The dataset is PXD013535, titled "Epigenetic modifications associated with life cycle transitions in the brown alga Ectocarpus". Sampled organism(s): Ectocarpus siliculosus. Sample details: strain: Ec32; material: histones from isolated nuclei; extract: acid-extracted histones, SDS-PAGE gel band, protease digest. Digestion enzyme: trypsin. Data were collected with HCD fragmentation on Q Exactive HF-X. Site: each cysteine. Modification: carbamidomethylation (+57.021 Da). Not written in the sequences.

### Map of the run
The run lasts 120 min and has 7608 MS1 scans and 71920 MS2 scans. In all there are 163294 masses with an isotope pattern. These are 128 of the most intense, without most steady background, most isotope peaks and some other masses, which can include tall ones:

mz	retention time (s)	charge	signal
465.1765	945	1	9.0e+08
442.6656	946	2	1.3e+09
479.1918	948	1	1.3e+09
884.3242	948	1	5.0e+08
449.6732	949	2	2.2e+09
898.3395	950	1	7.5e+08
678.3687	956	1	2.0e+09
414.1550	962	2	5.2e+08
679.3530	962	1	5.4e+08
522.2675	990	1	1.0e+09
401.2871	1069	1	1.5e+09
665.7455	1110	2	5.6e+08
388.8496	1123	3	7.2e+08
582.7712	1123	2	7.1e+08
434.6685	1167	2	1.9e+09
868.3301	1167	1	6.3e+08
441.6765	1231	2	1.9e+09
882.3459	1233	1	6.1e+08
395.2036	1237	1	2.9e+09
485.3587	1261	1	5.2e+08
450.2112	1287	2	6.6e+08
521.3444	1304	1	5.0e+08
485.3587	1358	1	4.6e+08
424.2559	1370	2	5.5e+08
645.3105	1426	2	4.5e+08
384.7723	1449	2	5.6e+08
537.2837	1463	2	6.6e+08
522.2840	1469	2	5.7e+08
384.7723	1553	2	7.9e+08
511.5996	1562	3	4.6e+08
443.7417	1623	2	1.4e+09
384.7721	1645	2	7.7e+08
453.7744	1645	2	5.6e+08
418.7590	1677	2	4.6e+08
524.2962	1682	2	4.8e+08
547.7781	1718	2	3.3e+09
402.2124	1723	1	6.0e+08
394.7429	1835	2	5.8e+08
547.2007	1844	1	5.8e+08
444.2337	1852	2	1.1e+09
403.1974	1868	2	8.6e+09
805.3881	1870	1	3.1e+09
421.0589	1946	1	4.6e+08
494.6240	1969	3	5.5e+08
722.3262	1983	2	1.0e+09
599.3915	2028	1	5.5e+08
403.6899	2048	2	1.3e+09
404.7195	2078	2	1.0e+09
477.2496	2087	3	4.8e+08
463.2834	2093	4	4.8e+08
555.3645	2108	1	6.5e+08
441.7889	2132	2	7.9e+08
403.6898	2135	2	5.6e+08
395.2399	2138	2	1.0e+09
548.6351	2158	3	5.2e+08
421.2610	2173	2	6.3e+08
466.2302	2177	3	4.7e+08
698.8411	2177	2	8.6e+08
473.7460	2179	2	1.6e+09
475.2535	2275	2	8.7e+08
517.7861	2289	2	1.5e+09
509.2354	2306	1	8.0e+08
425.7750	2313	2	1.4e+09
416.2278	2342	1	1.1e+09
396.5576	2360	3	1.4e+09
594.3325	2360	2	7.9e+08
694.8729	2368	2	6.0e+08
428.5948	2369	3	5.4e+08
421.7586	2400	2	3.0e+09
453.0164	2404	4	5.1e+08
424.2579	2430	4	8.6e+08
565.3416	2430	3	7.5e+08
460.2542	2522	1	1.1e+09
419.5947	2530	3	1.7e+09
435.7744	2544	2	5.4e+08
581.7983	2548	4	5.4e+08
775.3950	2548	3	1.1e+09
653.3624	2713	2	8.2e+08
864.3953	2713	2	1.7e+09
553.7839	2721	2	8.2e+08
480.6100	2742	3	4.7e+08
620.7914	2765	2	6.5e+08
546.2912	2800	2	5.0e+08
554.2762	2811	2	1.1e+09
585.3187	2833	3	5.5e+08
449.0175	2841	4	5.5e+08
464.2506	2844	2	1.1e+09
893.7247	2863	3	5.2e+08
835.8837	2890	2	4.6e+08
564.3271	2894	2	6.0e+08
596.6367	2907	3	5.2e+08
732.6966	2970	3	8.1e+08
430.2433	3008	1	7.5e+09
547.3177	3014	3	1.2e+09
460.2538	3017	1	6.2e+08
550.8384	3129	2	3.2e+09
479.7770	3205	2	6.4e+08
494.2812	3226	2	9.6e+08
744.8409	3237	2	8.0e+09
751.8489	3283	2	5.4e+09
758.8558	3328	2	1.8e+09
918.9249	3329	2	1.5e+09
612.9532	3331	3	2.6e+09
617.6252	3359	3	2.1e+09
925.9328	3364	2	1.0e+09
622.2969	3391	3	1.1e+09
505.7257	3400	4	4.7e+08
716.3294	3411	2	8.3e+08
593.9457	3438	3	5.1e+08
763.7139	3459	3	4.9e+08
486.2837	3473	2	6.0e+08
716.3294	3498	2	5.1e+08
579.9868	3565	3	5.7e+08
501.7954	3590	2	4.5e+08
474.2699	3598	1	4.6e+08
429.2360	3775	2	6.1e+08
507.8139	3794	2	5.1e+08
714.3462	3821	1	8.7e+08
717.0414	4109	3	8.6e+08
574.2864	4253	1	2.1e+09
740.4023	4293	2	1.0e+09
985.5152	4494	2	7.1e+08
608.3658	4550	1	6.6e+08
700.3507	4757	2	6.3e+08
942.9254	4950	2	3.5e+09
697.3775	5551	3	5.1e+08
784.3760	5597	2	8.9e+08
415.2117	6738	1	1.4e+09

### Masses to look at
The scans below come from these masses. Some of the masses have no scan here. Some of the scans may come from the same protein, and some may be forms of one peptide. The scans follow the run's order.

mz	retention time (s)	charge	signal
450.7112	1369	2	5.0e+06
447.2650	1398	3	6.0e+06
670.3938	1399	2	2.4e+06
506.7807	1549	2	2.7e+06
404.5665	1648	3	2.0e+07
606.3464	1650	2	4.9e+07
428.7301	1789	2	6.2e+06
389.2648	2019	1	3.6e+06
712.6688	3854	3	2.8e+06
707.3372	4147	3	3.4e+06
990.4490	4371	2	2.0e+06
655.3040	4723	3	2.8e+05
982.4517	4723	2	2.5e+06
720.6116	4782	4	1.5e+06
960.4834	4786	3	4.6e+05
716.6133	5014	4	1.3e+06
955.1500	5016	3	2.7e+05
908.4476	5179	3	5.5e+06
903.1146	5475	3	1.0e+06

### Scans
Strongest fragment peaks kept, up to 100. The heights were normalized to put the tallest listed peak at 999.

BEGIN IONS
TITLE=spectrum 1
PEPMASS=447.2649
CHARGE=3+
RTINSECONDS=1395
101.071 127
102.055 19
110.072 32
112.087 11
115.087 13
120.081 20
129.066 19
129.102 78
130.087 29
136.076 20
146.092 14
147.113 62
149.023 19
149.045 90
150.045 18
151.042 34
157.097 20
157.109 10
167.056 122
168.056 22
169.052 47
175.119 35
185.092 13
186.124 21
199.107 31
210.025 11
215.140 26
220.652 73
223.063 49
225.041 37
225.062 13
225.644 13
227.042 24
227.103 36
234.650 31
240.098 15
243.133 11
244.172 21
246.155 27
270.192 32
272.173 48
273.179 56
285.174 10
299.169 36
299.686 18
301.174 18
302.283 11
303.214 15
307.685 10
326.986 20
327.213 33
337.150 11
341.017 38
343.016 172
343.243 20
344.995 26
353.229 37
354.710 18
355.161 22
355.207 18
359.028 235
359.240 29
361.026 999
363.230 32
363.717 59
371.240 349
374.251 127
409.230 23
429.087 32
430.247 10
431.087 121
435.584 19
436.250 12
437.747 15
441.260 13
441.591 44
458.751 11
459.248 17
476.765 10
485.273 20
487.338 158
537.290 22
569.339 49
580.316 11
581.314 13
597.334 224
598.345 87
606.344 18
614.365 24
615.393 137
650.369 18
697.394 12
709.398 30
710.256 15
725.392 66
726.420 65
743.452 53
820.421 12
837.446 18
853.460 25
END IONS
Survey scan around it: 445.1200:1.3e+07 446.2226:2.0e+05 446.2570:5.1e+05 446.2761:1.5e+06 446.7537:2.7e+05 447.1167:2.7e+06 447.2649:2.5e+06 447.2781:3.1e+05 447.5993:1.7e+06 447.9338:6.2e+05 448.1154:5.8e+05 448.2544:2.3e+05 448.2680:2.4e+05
Suggested sequence: RLTPEQQLARK
Confidence in the match: very strong, 99%
Source protein: Ubiquinol cytochrome c reductase subunit QCR7 (QCR, D8LK78)
Peak annotations: 101.071: immonium Q; 102.055: immonium E; 112.087: immonium R-NH3; 129.102: y1-H2O; 130.087: y1-NH3; 147.113: y1; 186.124: b3++; 225.644: b4-H2O++; 234.650: b4++; 244.172: y4++; 270.192: b2; 299.169: b5++; 299.686: y5-NH3++; 303.214: y2; 337.150: PEQ-H2O internal; 343.243: a3; 353.229: b3-H2O; 355.161: PEQ internal; 363.717: y6-NH3++; 371.240: b3; 374.251: y3; 441.260: parent-H2O+++; 441.591: parent-NH3+++; 476.765: y8-NH3++; 485.273: y8++; 487.338: y4; 569.339: a5; 597.334: b5; 615.393: y5; 697.394: a6; 725.392: b6; 726.420: y6-NH3; 743.452: y6; 853.460: b7

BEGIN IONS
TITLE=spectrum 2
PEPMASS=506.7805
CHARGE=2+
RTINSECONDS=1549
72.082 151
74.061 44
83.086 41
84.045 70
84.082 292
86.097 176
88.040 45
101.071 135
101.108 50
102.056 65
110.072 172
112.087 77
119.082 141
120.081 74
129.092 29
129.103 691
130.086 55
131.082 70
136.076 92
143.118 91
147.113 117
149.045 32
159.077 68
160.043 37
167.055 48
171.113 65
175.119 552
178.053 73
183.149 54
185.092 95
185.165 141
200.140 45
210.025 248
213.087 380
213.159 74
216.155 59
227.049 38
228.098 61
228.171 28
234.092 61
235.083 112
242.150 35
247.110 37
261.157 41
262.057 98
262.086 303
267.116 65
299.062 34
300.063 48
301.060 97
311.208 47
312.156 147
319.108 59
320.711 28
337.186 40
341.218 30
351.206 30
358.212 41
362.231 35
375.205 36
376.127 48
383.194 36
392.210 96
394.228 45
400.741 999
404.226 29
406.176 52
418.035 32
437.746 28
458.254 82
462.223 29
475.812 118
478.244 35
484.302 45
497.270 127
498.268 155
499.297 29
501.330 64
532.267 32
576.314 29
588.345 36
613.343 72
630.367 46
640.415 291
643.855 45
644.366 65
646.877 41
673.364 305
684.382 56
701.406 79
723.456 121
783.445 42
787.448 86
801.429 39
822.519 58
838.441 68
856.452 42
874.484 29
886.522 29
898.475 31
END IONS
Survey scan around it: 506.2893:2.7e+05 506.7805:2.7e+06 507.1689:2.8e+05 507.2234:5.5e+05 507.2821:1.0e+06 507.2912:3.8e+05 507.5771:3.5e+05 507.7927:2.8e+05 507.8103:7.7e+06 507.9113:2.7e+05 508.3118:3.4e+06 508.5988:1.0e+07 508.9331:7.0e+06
Suggested sequence: PDVAEAVRR
Confidence in the match: very strong, 99%
Source protein: Ubiquinol cytochrome c reductase subunit QCR7 (QCR, D8LK78)
Peak annotations: 72.082: immonium V; 84.045: immonium E-H2O; 88.040: immonium D; 102.056: immonium E; 112.087: immonium R-NH3; 175.119: y1; 185.092: a2; 213.087: b2; 312.156: b3; 351.206: y6++; 383.194: b4; 400.741: y7++; 458.254: y8++; 484.302: y4-NH3; 498.268: parent-NH3++; 501.330: y4; 613.343: y5-NH3; 630.367: y5; 684.382: y6-NH3; 701.406: y6; 783.445: y7-NH3; 838.441: b8; 898.475: y8-NH3

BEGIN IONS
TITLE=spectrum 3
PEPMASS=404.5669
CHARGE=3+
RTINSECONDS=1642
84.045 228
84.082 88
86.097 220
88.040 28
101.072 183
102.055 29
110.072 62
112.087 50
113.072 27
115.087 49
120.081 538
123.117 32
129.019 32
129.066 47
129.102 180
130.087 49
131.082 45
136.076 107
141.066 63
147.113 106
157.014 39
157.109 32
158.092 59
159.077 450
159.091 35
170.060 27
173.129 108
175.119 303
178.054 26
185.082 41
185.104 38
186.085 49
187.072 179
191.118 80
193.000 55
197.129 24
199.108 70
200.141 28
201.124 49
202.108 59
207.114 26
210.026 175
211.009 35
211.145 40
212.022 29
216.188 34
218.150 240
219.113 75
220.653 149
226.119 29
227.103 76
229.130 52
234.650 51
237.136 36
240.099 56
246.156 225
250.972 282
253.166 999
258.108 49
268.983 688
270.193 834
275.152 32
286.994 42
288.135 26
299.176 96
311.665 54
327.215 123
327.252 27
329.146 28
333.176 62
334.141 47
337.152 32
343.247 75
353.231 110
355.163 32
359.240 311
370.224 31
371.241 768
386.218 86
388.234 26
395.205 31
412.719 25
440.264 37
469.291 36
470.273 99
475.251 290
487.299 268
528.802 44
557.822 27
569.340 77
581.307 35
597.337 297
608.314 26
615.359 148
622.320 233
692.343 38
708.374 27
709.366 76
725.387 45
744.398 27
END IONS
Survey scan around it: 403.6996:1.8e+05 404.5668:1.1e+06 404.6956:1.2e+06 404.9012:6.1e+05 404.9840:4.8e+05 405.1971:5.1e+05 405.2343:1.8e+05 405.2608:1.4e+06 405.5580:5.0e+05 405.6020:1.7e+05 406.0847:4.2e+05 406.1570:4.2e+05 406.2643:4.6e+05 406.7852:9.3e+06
Compared with scan 1, this peptide measures about 128.09 Da lighter. The peaks in common include scan 1's b2, b3, b4++ and b5. Moved by the same mass: that scan's y2 to 175.119 (y1 here), y3 to 246.156 (y2 here), y4 to 359.240 (y3 here), y5 to 487.299 (y4 here), y6 to 615.359 (y5 here).
Suggested sequence: RLTPEQQLAR
Confidence in the match: very strong, 99%
Source protein: Ubiquinol cytochrome c reductase subunit QCR7 (QCR, D8LK78)
Peak annotations: 84.045: immonium E-H2O; 86.097: immonium L/I; 101.072: immonium Q; 102.055: immonium E; 112.087: immonium R-NH3; 157.109: y1-H2O; 158.092: y1-NH3; 175.119: y1; 199.108: TP internal; 227.103: PE internal; 229.130: y2-NH3; 234.650: b4++; 240.099: EQ-H2O internal; 246.156: y2; 253.166: b2-NH3; 258.108: EQ internal; 270.193: b2; 337.152: PEQ-H2O internal; 343.247: a3; 353.231: b3-H2O; 355.163: PEQ internal; 359.240: y3; 371.241: b3; 412.719: y7-NH3++; 469.291: y4-H2O; 470.273: y4-NH3; 487.299: y4; 569.340: a5; 597.337: b5; 615.359: y5; 708.374: b6-NH3; 744.398: y6

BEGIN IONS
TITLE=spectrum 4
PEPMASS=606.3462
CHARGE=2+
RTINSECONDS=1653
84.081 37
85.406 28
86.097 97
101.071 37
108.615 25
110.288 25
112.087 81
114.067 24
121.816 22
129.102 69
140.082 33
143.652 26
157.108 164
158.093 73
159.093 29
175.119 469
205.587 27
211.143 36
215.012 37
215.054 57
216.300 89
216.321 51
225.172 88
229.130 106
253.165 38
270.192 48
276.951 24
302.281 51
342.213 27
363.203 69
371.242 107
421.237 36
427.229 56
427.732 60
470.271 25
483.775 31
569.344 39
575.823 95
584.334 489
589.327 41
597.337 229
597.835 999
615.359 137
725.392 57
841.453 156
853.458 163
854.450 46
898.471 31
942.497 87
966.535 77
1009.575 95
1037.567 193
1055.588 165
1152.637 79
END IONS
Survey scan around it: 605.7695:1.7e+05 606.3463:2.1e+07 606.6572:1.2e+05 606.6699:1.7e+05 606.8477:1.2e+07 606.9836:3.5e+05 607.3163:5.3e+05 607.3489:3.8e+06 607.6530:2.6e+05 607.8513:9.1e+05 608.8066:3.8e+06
Same neutral mass as scan 3, at another charge and at about the same time. Shared peaks include that scan's b2, b3, b5, y1 and y5.
Suggested sequence: RLTPEQQLAR
Confidence in the match: very strong, 99%
Source protein: Ubiquinol cytochrome c reductase subunit QCR7 (QCR, D8LK78)
Peak annotations: 86.097: immonium L/I; 101.071: immonium Q; 112.087: immonium R-NH3; 157.108: y1-H2O; 158.093: y1-NH3; 175.119: y1; 229.130: y2-NH3; 253.165: b2-NH3; 270.192: b2; 342.213: y3-NH3; 363.203: b6++; 371.242: b3; 421.237: y7++; 427.229: b7++; 427.732: b7++ isotope; 470.271: y4-NH3; 483.775: b8++; 569.344: a5; 597.337: b5; 597.835: parent-NH3++; 615.359: y5; 725.392: b6; 841.453: y7; 853.458: b7; 942.497: y8; 966.535: b8; 1009.575: a9; 1037.567: b9; 1055.588: y9

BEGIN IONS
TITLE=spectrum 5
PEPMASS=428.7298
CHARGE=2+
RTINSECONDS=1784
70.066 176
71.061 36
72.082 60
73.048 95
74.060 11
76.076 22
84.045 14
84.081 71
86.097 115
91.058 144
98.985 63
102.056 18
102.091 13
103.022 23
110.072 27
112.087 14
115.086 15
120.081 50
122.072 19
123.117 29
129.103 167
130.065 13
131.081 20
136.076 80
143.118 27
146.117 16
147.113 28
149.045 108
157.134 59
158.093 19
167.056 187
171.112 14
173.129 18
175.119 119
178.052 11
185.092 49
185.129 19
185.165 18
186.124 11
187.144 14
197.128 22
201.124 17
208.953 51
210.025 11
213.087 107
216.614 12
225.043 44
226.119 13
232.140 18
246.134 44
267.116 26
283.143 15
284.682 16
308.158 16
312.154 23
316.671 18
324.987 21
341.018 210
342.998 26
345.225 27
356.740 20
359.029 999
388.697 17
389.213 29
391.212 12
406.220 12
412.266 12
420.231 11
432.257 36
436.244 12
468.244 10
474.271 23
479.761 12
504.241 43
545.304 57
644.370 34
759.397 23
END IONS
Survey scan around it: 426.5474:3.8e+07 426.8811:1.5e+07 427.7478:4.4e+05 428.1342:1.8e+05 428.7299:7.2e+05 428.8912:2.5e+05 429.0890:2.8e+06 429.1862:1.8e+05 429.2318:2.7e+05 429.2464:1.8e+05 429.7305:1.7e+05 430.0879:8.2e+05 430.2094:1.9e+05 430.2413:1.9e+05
Against scan 2, the neutral mass is about 156.10 Da lighter. The peaks in common include that scan's b2, b3 and y1. Moved by the same mass: that scan's y4 to 345.225 (y3 here), y5 to 474.271 (y4 here), y6 to 545.304 (y5 here).
Suggested sequence: PDVAEAVR
Confidence in the match: strong, 85%
Source protein: Ubiquinol cytochrome c reductase subunit QCR7 (QCR, D8LK78)
Peak annotations: 70.066: immonium P; 72.082: immonium V; 84.045: immonium E-H2O; 102.056: immonium E; 112.087: immonium R-NH3; 158.093: y1-NH3; 175.119: y1; 185.092: a2; 213.087: b2; 312.154: b3; 345.225: y3; 474.271: y4; 545.304: y5; 644.370: y6; 759.397: y7

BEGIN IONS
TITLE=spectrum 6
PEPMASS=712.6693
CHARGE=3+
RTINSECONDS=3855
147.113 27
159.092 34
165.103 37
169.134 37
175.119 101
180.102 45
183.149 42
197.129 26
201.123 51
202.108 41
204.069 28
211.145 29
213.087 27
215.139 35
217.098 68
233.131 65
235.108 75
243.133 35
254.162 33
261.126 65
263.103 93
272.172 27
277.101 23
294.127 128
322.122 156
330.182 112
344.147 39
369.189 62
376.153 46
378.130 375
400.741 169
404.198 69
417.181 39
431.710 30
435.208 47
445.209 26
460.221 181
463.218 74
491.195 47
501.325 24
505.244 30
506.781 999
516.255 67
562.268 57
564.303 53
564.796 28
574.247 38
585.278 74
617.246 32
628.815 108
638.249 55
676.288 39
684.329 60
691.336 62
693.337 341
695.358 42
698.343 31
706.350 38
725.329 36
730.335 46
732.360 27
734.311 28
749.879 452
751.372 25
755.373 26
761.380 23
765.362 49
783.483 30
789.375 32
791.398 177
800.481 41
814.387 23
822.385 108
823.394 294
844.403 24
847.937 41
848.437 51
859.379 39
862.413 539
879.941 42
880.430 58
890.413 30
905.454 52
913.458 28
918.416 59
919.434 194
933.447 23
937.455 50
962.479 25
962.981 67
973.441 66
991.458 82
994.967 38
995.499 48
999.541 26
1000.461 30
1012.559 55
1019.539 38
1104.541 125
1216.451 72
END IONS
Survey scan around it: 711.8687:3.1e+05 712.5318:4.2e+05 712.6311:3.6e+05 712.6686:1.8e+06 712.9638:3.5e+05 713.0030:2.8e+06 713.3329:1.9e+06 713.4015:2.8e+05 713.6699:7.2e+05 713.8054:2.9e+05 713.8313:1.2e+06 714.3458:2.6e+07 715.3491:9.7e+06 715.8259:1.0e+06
Relative to scan 2, this peptide measures about 1123.44 Da heavier. The peaks in common include scan 2's y1, y4 and y7++.
Suggested sequence: FDDLM[Oxidation]IEEDPDVAEAVRR
Confidence in the match: very strong, 99%
Source protein: Ubiquinol cytochrome c reductase subunit QCR7 (QCR, D8LK78)
Peak annotations: 175.119: y1; 213.087: DP internal; 215.139: IE-CO internal; 233.131: LM[Oxidation]-CO internal; 235.108: a2; 243.133: IE internal; 261.126: LM[Oxidation] internal; 263.103: b2; 344.147: DDL internal; 376.153: DLM[Oxidation] internal; 378.130: b3; 400.741: y7++; 501.325: y4; 506.781: y9++; 628.815: y11++; 638.249: b5; 684.329: y12-H2O++; 691.336: parent-CH4SO+++; 693.337: y12++; 749.879: y13++; 791.398: y14-CH4SO++; 800.481: y7; 814.387: y14-H2O++; 823.394: y14++; 847.937: y15-CH4SO++; 848.437: y15-CH4SO++ isotope; 879.941: y15++; 905.454: y16-CH4SO++; 937.455: y16++; 994.967: y17++; 1012.559: y9

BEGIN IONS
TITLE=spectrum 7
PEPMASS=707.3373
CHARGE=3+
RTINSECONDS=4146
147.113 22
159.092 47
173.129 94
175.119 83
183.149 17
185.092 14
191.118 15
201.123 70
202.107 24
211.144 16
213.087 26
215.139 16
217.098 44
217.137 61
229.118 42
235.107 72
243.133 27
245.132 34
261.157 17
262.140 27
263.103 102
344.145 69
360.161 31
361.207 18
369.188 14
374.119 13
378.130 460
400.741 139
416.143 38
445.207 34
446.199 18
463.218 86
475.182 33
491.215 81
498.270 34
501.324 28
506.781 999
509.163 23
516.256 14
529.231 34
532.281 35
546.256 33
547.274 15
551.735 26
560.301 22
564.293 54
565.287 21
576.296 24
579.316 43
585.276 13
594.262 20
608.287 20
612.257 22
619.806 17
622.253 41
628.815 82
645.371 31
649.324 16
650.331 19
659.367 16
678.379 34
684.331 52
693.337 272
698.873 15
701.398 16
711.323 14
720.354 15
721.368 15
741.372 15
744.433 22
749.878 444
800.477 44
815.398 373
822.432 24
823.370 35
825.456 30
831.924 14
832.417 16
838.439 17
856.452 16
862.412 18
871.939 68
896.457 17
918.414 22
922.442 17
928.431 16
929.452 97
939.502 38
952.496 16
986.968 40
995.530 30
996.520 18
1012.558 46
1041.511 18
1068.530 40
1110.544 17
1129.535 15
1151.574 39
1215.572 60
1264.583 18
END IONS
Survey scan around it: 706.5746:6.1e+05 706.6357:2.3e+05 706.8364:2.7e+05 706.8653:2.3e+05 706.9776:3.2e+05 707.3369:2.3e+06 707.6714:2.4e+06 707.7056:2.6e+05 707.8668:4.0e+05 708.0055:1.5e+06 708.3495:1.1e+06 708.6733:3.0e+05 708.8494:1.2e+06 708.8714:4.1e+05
Against scan 6, the neutral mass is about 16.00 Da lighter. Recurring here: scan 6's y4, y7, y7++, y9, y9++, y11++, y12++ and y13++. Shifted by that mass, divided by the ion's charge: that scan's b5 to 622.253, y14++ to 815.398, y15++ to 871.939, y16++ to 929.452, y17++ to 986.968.
Suggested sequence: FDDLMIEEDPDVAEAVRR
Confidence in the match: very strong, 99%
Source protein: Ubiquinol cytochrome c reductase subunit QCR7 (QCR, D8LK78)
Peak annotations: 175.119: y1; 185.092: DP-CO internal; 201.123: DL-CO internal; 213.087: DP internal; 215.139: IE-CO internal; 217.137: LM-CO internal; 229.118: DL internal; 235.107: a2; 243.133: IE internal; 245.132: LM internal; 263.103: b2; 344.145: DDL internal; 360.161: DLM internal; 374.119: EED internal; 378.130: b3; 400.741: y7++; 463.218: a4; 491.215: b4; 498.270: y9-NH3++; 501.324: y4; 506.781: y9++; 564.293: y10++; 594.262: a5; 619.806: y11-H2O++; 622.253: b5; 628.815: y11++; 684.331: y12-H2O++; 693.337: y12++; 741.372: y13-NH3++; 749.878: y13++; 800.477: y7; 815.398: y14++; 871.939: y15++; 929.452: y16++; 986.968: y17++; 995.530: y9-NH3; 1012.558: y9; 1110.544: y10-NH3
Further peaks fit a co-eluting peptide: AAWEAGRDALQEYVEVANK, charge 3, m/z 707.35; its peaks: 147.113: y1; 261.157: y2; 560.301: y5; 822.432: y7; 928.431: b9; 1041.511: b10

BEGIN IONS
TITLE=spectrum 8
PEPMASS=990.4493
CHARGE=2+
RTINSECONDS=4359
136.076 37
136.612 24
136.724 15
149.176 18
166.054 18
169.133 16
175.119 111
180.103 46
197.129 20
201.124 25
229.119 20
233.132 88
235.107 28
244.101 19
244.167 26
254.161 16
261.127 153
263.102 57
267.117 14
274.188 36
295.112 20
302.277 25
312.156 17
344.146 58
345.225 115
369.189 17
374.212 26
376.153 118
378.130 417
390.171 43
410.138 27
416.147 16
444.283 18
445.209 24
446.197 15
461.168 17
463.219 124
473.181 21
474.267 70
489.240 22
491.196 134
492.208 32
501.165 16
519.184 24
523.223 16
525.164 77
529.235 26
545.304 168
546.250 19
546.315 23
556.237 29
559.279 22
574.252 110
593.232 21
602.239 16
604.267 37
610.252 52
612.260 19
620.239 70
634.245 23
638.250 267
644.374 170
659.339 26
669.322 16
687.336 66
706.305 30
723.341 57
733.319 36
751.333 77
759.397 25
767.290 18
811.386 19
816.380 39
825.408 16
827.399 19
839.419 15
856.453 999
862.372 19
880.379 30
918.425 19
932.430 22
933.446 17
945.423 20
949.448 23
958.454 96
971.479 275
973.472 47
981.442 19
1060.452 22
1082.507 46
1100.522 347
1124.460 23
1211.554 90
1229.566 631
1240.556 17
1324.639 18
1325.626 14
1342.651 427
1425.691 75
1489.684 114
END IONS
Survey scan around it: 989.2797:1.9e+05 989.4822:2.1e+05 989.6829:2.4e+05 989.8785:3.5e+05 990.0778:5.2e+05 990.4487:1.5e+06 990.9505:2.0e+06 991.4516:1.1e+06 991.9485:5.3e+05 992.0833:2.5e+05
Against scan 6, this peptide measures about 156.10 Da lighter. Recurring here: that scan's b2, b3, b5 and y1. Shifted by that mass: that scan's y4 to 345.225 (y3 here), y7 to 644.374 (y6 here), y9 to 856.453 (y8 here).
Suggested sequence: FDDLM[Oxidation]IEEDPDVAEAVR
Confidence in the match: very strong, 99%
Source protein: Ubiquinol cytochrome c reductase subunit QCR7 (QCR, D8LK78)
Peak annotations: 175.119: y1; 201.124: DL-CO internal; 229.119: DL internal; 233.132: LM[Oxidation]-CO internal; 235.107: a2; 261.127: LM[Oxidation] internal; 263.102: b2; 274.188: y2; 312.156: PDV internal; 344.146: DDL internal; 345.225: y3; 374.212: LM[Oxidation]I internal; 376.153: DLM[Oxidation] internal; 378.130: b3; 390.171: M[Oxidation]IE internal; 474.267: y4; 489.240: DLM[Oxidation]I internal; 545.304: y5; 574.252: b5-CH4SO; 610.252: a5; 620.239: b5-H2O; 638.250: b5; 644.374: y6; 687.336: b6-CH4SO; 723.341: a6; 733.319: b6-H2O; 751.333: b6; 759.397: y7; 816.380: b7-CH4SO; 839.419: y8-NH3; 856.453: y8; 862.372: b7-H2O; 880.379: b7; 945.423: b8-CH4SO; 958.454: parent-CH4SO++; 971.479: y9; 981.442: parent-H2O++; 1060.452: b9-CH4SO; 1082.507: y10-H2O; 1100.522: y10; 1211.554: y11-H2O; 1229.566: y11; 1324.639: y12-H2O; 1325.626: y12-NH3; 1342.651: y12; 1425.691: y13-CH4SO; 1489.684: y13

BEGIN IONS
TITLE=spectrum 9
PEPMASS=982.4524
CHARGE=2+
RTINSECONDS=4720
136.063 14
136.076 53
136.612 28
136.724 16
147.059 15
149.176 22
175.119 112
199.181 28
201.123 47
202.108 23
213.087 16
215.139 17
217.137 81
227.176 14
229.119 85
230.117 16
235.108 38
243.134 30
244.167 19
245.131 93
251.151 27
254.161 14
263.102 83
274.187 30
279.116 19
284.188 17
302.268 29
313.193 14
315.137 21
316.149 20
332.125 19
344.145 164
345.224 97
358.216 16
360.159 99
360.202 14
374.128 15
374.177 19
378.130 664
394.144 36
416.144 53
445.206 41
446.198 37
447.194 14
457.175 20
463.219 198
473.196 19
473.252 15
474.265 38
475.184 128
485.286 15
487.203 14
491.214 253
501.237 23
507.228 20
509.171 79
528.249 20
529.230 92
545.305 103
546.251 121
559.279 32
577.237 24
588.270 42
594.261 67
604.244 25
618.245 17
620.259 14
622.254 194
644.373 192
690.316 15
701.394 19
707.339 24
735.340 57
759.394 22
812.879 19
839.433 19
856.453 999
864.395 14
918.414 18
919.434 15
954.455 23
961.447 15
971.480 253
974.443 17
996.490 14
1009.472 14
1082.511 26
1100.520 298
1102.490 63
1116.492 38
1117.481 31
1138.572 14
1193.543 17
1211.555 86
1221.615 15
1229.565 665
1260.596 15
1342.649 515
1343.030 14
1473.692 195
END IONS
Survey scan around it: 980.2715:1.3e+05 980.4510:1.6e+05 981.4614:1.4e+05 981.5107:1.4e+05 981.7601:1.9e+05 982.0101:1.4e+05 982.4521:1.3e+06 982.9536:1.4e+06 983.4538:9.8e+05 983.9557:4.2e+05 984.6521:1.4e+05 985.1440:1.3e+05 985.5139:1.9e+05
Relative to scan 8, the neutral mass is about 15.99 Da lighter. Shared peaks include that scan's y5, y6, y7, y8, y9, y10, y11 and y12. Moved by the same mass: that scan's b5 to 622.254, b6 to 735.340, y13 to 1473.692.
Suggested sequence: FDDLMIEEDPDVAEAVR
Confidence in the match: very strong, 99%
Source protein: Ubiquinol cytochrome c reductase subunit QCR7 (QCR, D8LK78)
Peak annotations: 175.119: y1; 201.123: DL-CO internal; 213.087: DP internal; 215.139: IE-CO internal; 217.137: LM-CO internal; 229.119: DL internal; 235.108: a2; 243.134: IE internal; 245.131: LM internal; 263.102: b2; 274.187: y2; 344.145: DDL internal; 345.224: y3; 358.216: LMI internal; 360.159: DLM internal; 374.177: MIE internal; 378.130: b3; 463.219: a4; 474.265: y4; 475.184: DDLM internal; 487.203: IEED internal; 491.214: b4; 545.305: y5; 594.261: a5; 604.244: b5-H2O; 622.254: b5; 644.373: y6; 707.339: a6; 735.340: b6; 759.394: y7; 839.433: y8-NH3; 856.453: y8; 954.455: y9-NH3; 971.480: y9; 1082.511: y10-H2O; 1100.520: y10; 1211.555: y11-H2O; 1229.565: y11; 1342.649: y12; 1473.692: y13

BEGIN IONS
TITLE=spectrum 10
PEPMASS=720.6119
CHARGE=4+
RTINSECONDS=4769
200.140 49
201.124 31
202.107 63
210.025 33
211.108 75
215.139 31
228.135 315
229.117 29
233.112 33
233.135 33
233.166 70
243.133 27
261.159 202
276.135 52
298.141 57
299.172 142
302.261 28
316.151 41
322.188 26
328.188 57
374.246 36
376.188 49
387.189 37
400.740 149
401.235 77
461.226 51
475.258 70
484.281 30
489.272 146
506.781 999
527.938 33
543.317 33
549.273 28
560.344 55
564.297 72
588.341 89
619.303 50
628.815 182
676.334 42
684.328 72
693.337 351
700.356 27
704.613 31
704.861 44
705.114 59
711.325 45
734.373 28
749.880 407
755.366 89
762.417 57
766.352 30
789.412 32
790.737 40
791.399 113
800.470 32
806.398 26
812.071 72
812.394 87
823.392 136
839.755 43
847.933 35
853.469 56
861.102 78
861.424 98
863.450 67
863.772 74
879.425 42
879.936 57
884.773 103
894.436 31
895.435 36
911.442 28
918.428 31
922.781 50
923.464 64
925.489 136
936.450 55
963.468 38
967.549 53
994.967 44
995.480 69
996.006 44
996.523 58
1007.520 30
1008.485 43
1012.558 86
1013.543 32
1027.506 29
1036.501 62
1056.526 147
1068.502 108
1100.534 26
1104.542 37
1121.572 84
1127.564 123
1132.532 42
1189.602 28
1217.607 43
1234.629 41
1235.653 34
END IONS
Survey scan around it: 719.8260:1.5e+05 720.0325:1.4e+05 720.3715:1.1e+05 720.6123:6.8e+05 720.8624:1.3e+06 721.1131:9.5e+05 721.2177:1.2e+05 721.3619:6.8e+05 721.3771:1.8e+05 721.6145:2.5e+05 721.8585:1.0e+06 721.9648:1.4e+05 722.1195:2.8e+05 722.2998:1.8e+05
Against scan 6, this peptide measures about 743.43 Da heavier. The peaks in common include scan 6's y9, y9++, y11++, y12++, y13++, y14++, y15++ and y17++. Shifted by that mass: that scan's b3 to 1121.572 (b10 here).
Suggested sequence: LNAFGLKFDDLM[Oxidation]IEEDPDVAEAVRR
Confidence in the match: very strong, 99%
Source protein: Ubiquinol cytochrome c reductase subunit QCR7 (QCR, D8LK78)
Peak annotations: 200.140: a2; 201.124: DL-CO internal; 211.108: b2-NH3; 215.139: IE-CO internal; 228.135: b2; 229.117: DL internal; 243.133: IE internal; 276.135: AFG internal; 299.172: b3; 400.740: y7++; 506.781: y9++; 549.273: y14+++; 564.297: y10++; 628.815: y11++; 684.328: y12-H2O++; 693.337: y12++; 704.613: parent-CH4SO++++; 704.861: parent-CH4SO++++ isotope; 705.114: parent-CH4SO++++ 2nd isotope; 749.880: y13++; 755.366: y19+++; 791.399: y14-CH4SO++; 800.470: y7; 812.071: y21+++; 812.394: b14++; 823.392: y14++; 861.102: y22+++; 879.936: y15++; 884.773: y23+++; 922.781: y24+++; 994.967: y17++; 1012.558: y9; 1036.501: y18-CH4SO++; 1068.502: y18++; 1104.542: b10-NH3; 1121.572: b10; 1127.564: y10; 1132.532: y19++; 1217.607: y21++; 1234.629: b11

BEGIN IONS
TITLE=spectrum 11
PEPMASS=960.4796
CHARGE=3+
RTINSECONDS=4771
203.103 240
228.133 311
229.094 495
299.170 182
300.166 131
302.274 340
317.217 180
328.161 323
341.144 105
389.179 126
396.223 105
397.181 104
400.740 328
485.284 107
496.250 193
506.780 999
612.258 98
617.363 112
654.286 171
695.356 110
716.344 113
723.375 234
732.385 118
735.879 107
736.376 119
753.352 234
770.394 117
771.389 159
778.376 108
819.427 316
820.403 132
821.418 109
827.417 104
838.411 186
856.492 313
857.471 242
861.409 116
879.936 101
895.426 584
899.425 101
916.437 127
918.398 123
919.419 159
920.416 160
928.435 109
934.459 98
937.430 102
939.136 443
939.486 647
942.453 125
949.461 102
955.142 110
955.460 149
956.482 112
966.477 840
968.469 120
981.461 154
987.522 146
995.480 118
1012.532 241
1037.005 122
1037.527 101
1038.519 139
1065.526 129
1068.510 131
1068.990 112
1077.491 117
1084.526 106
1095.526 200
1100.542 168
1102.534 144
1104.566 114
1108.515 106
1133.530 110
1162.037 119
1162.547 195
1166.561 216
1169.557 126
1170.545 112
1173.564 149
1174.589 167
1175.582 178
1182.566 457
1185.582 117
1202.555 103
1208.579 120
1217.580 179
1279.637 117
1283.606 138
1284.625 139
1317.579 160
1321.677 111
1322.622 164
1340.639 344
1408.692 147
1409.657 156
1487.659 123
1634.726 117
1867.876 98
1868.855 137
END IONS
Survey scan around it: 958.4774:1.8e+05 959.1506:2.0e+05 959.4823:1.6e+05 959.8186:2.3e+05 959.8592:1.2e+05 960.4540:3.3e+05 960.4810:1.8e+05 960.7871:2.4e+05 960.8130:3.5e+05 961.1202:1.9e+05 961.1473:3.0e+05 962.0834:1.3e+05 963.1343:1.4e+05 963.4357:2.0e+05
The same neutral mass as scan 10, in a different charge state and at about the same time. Shared peaks include that scan's b2, b3, y7++, y9++, y15++, y18++ and y21++.
Suggested sequence: LNAFGLKFDDLM[Oxidation]IEEDPDVAEAVRR
Confidence in the match: strong, 90%
Source protein: Ubiquinol cytochrome c reductase subunit QCR7 (QCR, D8LK78)
Peak annotations: 228.133: b2; 299.170: b3; 400.740: y7++; 506.780: y9++; 879.936: y15++; 928.435: y16-H2O++; 934.459: b16++; 1068.510: y18++; 1208.579: y21-H2O++; 1217.580: y21++; 1867.876: b16
Further peaks fit a co-eluting peptide: NGGVLSVAEGATSTFM[Oxidation]GTSEFSDNSVAVK, charge 3, m/z 960.12; its peaks: 229.094: b3; 317.217: y3; 328.161: b4; 617.363: y6; 732.385: y7; 1095.526: y10; 1182.566: y11; 1283.606: y12; 1340.639: y13; 1487.659: y14; 1634.726: y15

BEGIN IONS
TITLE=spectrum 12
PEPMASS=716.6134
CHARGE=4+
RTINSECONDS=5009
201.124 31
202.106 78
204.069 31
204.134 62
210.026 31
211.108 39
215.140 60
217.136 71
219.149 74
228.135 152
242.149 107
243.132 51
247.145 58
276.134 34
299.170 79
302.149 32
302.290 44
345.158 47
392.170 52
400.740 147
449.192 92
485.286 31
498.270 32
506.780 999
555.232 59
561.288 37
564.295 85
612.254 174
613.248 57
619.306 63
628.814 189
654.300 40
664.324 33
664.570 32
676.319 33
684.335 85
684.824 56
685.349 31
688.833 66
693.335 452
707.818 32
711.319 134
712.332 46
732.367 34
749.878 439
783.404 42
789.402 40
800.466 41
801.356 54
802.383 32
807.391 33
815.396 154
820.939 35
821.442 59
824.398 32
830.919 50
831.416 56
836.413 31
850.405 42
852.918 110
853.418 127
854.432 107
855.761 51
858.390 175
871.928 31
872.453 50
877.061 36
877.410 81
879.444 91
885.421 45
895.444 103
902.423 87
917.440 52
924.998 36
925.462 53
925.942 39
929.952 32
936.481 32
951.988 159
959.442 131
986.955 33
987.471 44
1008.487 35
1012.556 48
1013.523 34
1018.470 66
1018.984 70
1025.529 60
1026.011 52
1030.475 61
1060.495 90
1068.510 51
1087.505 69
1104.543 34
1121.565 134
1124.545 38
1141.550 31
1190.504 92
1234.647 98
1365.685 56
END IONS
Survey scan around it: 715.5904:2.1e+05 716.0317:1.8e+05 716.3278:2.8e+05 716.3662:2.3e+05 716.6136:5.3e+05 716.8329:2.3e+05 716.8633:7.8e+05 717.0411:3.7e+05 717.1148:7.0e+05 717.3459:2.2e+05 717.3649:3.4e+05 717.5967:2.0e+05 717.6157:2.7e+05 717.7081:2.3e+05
Compared with scan 11, this peptide measures about 15.99 Da lighter. Recurring here: scan 11's b2, b3, y7++ and y9++. Shifted by that mass, divided by the ion's charge: that scan's y15++ to 871.928, y18++ to 1060.495.
Suggested sequence: LNAFGLKFDDLMIEEDPDVAEAVRR
Confidence in the match: very strong, 99%
Source protein: Ubiquinol cytochrome c reductase subunit QCR7 (QCR, D8LK78)
Peak annotations: 211.108: b2-NH3; 215.140: IE-CO internal; 228.135: b2; 243.132: IE internal; 276.134: AFG internal; 299.170: b3; 400.740: y7++; 498.270: y9-NH3++; 506.780: y9++; 561.288: b10++; 564.295: y10++; 628.814: y11++; 684.335: y12-H2O++; 684.824: y12-NH3++; 693.335: y12++; 749.878: y13++; 800.466: y7; 815.396: y14++; 855.761: y22+++; 871.928: y15++; 879.444: y23+++; 917.440: y24+++; 986.955: y17++; 1012.556: y9; 1060.495: y18++; 1104.543: b10-NH3; 1121.565: b10; 1124.545: y19++; 1234.647: b11; 1365.685: b12

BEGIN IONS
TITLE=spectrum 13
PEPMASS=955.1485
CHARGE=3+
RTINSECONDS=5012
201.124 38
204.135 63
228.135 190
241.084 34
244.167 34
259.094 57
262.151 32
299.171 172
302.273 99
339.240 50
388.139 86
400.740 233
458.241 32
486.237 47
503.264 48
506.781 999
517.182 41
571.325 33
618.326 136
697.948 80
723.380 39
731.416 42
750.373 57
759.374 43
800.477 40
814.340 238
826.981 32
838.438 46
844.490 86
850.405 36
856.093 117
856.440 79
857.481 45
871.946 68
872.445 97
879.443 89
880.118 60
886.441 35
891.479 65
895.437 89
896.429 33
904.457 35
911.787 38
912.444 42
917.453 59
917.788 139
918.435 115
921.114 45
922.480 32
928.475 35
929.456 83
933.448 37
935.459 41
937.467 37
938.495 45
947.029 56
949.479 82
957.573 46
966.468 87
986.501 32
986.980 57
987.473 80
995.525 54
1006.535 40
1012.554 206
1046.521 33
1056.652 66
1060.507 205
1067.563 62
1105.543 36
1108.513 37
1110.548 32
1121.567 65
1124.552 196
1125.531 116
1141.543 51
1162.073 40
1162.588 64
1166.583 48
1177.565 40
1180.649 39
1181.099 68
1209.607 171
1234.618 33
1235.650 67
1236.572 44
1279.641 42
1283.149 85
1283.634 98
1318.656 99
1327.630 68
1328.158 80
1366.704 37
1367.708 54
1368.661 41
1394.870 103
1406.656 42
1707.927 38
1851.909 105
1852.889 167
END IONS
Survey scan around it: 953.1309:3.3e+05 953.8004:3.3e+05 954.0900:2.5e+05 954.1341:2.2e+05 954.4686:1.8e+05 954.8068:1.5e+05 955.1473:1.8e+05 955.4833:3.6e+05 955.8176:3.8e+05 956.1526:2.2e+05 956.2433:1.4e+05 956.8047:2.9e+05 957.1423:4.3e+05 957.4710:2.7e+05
The same neutral mass as scan 12, at another charge and at about the same time. Shared peaks include scan 12's y7, y7++, y9, y9++, y15++, y18++, y19++ and y23+++.
Suggested sequence: LNAFGLKFDDLMIEEDPDVAEAVRR
Confidence in the match: strong, 90%
Source protein: Ubiquinol cytochrome c reductase subunit QCR7 (QCR, D8LK78)
Peak annotations: 228.135: b2; 241.084: EE-H2O internal; 259.094: EE internal; 299.171: b3; 400.740: y7++; 486.237: b5-NH3; 503.264: b5; 506.781: y9++; 800.477: y7; 871.946: y15++; 872.445: y15++ isotope; 879.443: y23+++; 917.453: b16-H2O++; 929.456: y16++; 949.479: parent-NH3+++; 966.468: b17-NH3++; 986.980: y17++; 987.473: y17++ isotope; 995.525: y9-NH3; 1006.535: b9; 1012.554: y9; 1060.507: y18++; 1110.548: y10-NH3; 1121.567: b10; 1124.552: y19++; 1181.099: y20++; 1209.607: y21++; 1283.149: y22++; 1318.656: y23++; 1368.661: y12-NH3; 1851.909: b16

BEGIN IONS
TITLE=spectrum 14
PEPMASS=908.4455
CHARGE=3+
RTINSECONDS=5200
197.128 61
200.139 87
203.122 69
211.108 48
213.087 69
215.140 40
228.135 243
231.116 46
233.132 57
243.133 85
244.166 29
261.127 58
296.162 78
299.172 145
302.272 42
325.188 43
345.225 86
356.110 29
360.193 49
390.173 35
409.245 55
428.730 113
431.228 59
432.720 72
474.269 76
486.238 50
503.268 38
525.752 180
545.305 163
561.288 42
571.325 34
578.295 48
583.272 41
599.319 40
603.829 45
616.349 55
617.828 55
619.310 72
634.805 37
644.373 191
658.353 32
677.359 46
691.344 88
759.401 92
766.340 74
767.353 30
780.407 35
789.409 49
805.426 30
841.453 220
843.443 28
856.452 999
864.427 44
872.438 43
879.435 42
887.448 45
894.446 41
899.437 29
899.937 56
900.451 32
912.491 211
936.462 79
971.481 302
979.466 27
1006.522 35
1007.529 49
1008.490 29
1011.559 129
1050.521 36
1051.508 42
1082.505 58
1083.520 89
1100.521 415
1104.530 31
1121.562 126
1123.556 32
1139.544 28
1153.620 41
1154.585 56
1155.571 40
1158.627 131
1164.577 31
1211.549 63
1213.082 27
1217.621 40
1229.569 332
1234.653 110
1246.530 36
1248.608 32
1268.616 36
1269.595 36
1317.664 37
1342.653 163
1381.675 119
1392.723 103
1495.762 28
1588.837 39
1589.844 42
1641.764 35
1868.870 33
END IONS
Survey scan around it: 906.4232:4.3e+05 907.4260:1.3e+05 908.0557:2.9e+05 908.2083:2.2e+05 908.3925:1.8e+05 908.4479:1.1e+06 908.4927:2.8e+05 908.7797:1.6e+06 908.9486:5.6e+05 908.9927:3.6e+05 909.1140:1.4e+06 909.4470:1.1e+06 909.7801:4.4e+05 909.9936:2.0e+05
Against scan 11, the neutral mass is about 156.10 Da lighter. The peaks in common include that scan's b2 and b3. Shifted by that mass, divided by the ion's charge: scan 11's y9++ to 428.730 (y8++ here), y21++ to 1139.544 (y20++ here).
Suggested sequence: LNAFGLKFDDLM[Oxidation]IEEDPDVAEAVR
Confidence in the match: very strong, 99%
Source protein: Ubiquinol cytochrome c reductase subunit QCR7 (QCR, D8LK78)
Peak annotations: 200.139: a2; 211.108: b2-NH3; 213.087: DP internal; 215.140: IE-CO internal; 228.135: b2; 233.132: LM[Oxidation]-CO internal; 243.133: IE internal; 261.127: LM[Oxidation] internal; 299.172: b3; 345.225: y3; 390.173: M[Oxidation]IE internal; 428.730: y8++; 474.269: y4; 486.238: y9++; 503.268: b5; 545.305: y5; 561.288: b10++; 583.272: PDVAEA internal; 599.319: b6-NH3; 616.349: b6; 617.828: b11++; 644.373: y6; 691.344: b12++; 759.401: y7; 856.452: y8; 971.481: y9; 1082.505: y10-H2O; 1100.521: y10; 1104.530: b10-NH3; 1121.562: b10; 1139.544: y20++; 1211.549: y11-H2O; 1213.082: y21++; 1217.621: b11-NH3; 1229.569: y11; 1234.653: b11; 1248.608: y22++; 1342.653: y12; 1381.675: b12
Further peaks fit a co-eluting peptide: NLPVYAFVAPLEQAQR, charge 2, m/z 908.49; its peaks: 325.188: b3; 658.353: b6; 805.426: b7; 841.453: y7; 912.491: y8; 1011.559: y9; 1158.627: y10; 1392.723: y12

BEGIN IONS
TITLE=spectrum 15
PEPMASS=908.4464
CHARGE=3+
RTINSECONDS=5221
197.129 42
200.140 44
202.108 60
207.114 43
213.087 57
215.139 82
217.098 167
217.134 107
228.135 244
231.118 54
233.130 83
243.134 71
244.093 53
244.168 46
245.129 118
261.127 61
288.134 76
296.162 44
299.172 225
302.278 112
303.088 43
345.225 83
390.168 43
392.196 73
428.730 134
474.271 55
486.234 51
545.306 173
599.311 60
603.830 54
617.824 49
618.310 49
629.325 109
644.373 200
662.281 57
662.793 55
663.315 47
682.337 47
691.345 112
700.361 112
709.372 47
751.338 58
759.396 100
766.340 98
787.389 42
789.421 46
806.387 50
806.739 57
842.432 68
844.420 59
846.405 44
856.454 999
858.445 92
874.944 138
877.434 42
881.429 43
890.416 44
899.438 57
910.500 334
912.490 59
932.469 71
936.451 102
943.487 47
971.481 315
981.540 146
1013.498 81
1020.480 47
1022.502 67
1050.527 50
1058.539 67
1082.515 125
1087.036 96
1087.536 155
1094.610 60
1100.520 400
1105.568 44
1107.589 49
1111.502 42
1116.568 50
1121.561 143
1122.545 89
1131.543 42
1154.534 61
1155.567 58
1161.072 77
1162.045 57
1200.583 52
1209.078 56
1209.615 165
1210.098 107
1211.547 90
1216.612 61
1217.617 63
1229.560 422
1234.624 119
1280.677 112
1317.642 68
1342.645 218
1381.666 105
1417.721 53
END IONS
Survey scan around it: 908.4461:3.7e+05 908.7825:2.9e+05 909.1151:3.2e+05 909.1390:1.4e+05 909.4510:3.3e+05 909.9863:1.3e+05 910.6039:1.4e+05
Same precursor as scan 14 and at about the same time. The peaks in common include scan 14's y7, y8, y8++, y9, y9++, y10, y11 and y12.
Suggested sequence: LNAFGLKFDDLM[Oxidation]IEEDPDVAEAVR
Confidence in the match: very strong, 99%
Source protein: Ubiquinol cytochrome c reductase subunit QCR7 (QCR, D8LK78)
Peak annotations: 200.140: a2; 213.087: DP internal; 215.139: IE-CO internal; 228.135: b2; 233.130: LM[Oxidation]-CO internal; 243.134: IE internal; 261.127: LM[Oxidation] internal; 299.172: b3; 345.225: y3; 390.168: M[Oxidation]IE internal; 428.730: y8++; 474.271: y4; 486.234: y9++; 545.306: y5; 599.311: b6-NH3; 617.824: b11++; 644.373: y6; 663.315: y12-NH3++; 682.337: b12-H2O++; 691.345: b12++; 759.396: y7; 856.454: y8; 971.481: y9; 1082.515: y10-H2O; 1100.520: y10; 1121.561: b10; 1211.547: y11-H2O; 1216.612: b11-H2O; 1217.617: b11-NH3; 1229.560: y11; 1234.624: b11; 1342.645: y12; 1381.666: b12

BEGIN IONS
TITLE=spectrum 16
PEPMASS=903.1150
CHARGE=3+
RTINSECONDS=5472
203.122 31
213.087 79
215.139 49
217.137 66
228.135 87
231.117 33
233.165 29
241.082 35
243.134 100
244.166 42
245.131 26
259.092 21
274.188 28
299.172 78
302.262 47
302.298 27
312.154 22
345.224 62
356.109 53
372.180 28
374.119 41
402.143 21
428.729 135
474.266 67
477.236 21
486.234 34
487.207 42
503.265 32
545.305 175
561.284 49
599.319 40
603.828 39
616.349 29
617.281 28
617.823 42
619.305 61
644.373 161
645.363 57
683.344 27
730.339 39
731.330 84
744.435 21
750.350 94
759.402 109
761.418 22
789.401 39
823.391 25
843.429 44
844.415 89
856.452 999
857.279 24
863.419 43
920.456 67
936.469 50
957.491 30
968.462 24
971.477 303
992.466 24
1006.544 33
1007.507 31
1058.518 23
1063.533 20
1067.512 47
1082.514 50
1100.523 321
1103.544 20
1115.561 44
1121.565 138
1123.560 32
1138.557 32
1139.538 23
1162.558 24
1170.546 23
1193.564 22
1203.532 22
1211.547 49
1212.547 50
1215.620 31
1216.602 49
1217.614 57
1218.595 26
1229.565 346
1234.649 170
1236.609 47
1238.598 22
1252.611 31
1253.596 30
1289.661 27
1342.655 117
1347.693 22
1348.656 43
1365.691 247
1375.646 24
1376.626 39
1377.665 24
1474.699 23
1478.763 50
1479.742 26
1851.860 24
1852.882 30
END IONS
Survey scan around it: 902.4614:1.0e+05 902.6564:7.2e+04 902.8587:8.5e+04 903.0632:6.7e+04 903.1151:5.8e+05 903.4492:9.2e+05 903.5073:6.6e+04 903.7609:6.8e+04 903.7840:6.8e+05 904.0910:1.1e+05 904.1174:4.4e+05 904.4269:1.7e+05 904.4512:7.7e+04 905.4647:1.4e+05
Relative to scan 14, this peptide measures about 15.99 Da lighter. Shared peaks include scan 14's y7, y8, y8++, y9, y9++, y10, y11 and y12. Shifted by that mass, divided by the ion's charge: that scan's b12 to 1365.691, b12++ to 683.344.
Suggested sequence: LNAFGLKFDDLMIEEDPDVAEAVR
Confidence in the match: very strong, 99%
Source protein: Ubiquinol cytochrome c reductase subunit QCR7 (QCR, D8LK78)
Peak annotations: 213.087: DP internal; 215.139: IE-CO internal; 217.137: LM-CO internal; 228.135: b2; 241.082: EE-H2O internal; 243.134: IE internal; 245.131: LM internal; 259.092: EE internal; 274.188: y2; 299.172: b3; 312.154: PDV internal; 345.224: y3; 356.109: EED-H2O internal; 374.119: EED internal; 428.729: y8++; 474.266: y4; 477.236: y9-H2O++; 486.234: y9++; 487.207: IEED internal; 503.265: b5; 545.305: y5; 561.284: b10++; 599.319: b6-NH3; 616.349: b6; 617.823: b11++; 644.373: y6; 683.344: b12++; 744.435: b7; 759.402: y7; 856.452: y8; 971.477: y9; 1006.544: b9; 1082.514: y10-H2O; 1100.523: y10; 1103.544: b10-H2O; 1121.565: b10; 1211.547: y11-H2O; 1212.547: y11-NH3; 1217.614: b11-NH3; 1229.565: y11; 1234.649: b11; 1342.655: y12; 1347.693: b12-H2O; 1348.656: b12-NH3; 1365.691: b12; 1478.763: b13; 1851.860: b16

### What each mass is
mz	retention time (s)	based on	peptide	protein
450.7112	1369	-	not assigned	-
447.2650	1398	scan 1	RLTPEQQLARK	QCR
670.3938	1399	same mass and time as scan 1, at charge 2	RLTPEQQLARK	QCR
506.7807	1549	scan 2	PDVAEAVRR	QCR
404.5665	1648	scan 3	RLTPEQQLAR	QCR
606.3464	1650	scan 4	RLTPEQQLAR	QCR
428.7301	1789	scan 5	PDVAEAVR	QCR
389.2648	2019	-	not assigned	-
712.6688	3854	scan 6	FDDLM[Oxidation]IEEDPDVAEAVRR	QCR
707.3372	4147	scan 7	FDDLMIEEDPDVAEAVRR	QCR
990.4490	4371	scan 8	FDDLM[Oxidation]IEEDPDVAEAVR	QCR
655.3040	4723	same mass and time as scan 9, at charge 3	FDDLMIEEDPDVAEAVR	QCR
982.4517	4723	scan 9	FDDLMIEEDPDVAEAVR	QCR
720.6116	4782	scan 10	LNAFGLKFDDLM[Oxidation]IEEDPDVAEAVRR	QCR
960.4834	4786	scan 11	LNAFGLKFDDLM[Oxidation]IEEDPDVAEAVRR	QCR
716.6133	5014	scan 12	LNAFGLKFDDLMIEEDPDVAEAVRR	QCR
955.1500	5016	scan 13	LNAFGLKFDDLMIEEDPDVAEAVRR	QCR
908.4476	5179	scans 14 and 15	LNAFGLKFDDLM[Oxidation]IEEDPDVAEAVR	QCR
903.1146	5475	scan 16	LNAFGLKFDDLMIEEDPDVAEAVR	QCR

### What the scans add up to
- Scans 1, 2, 3, 4, 5, 6, 7, 8, 9, 10, 11, 12, 13, 14, 15 and 16: 8 peptides of Ubiquinol cytochrome c reductase subunit QCR7 (QCR, D8LK78). These scans cover residues 28-62 of its 113 residues.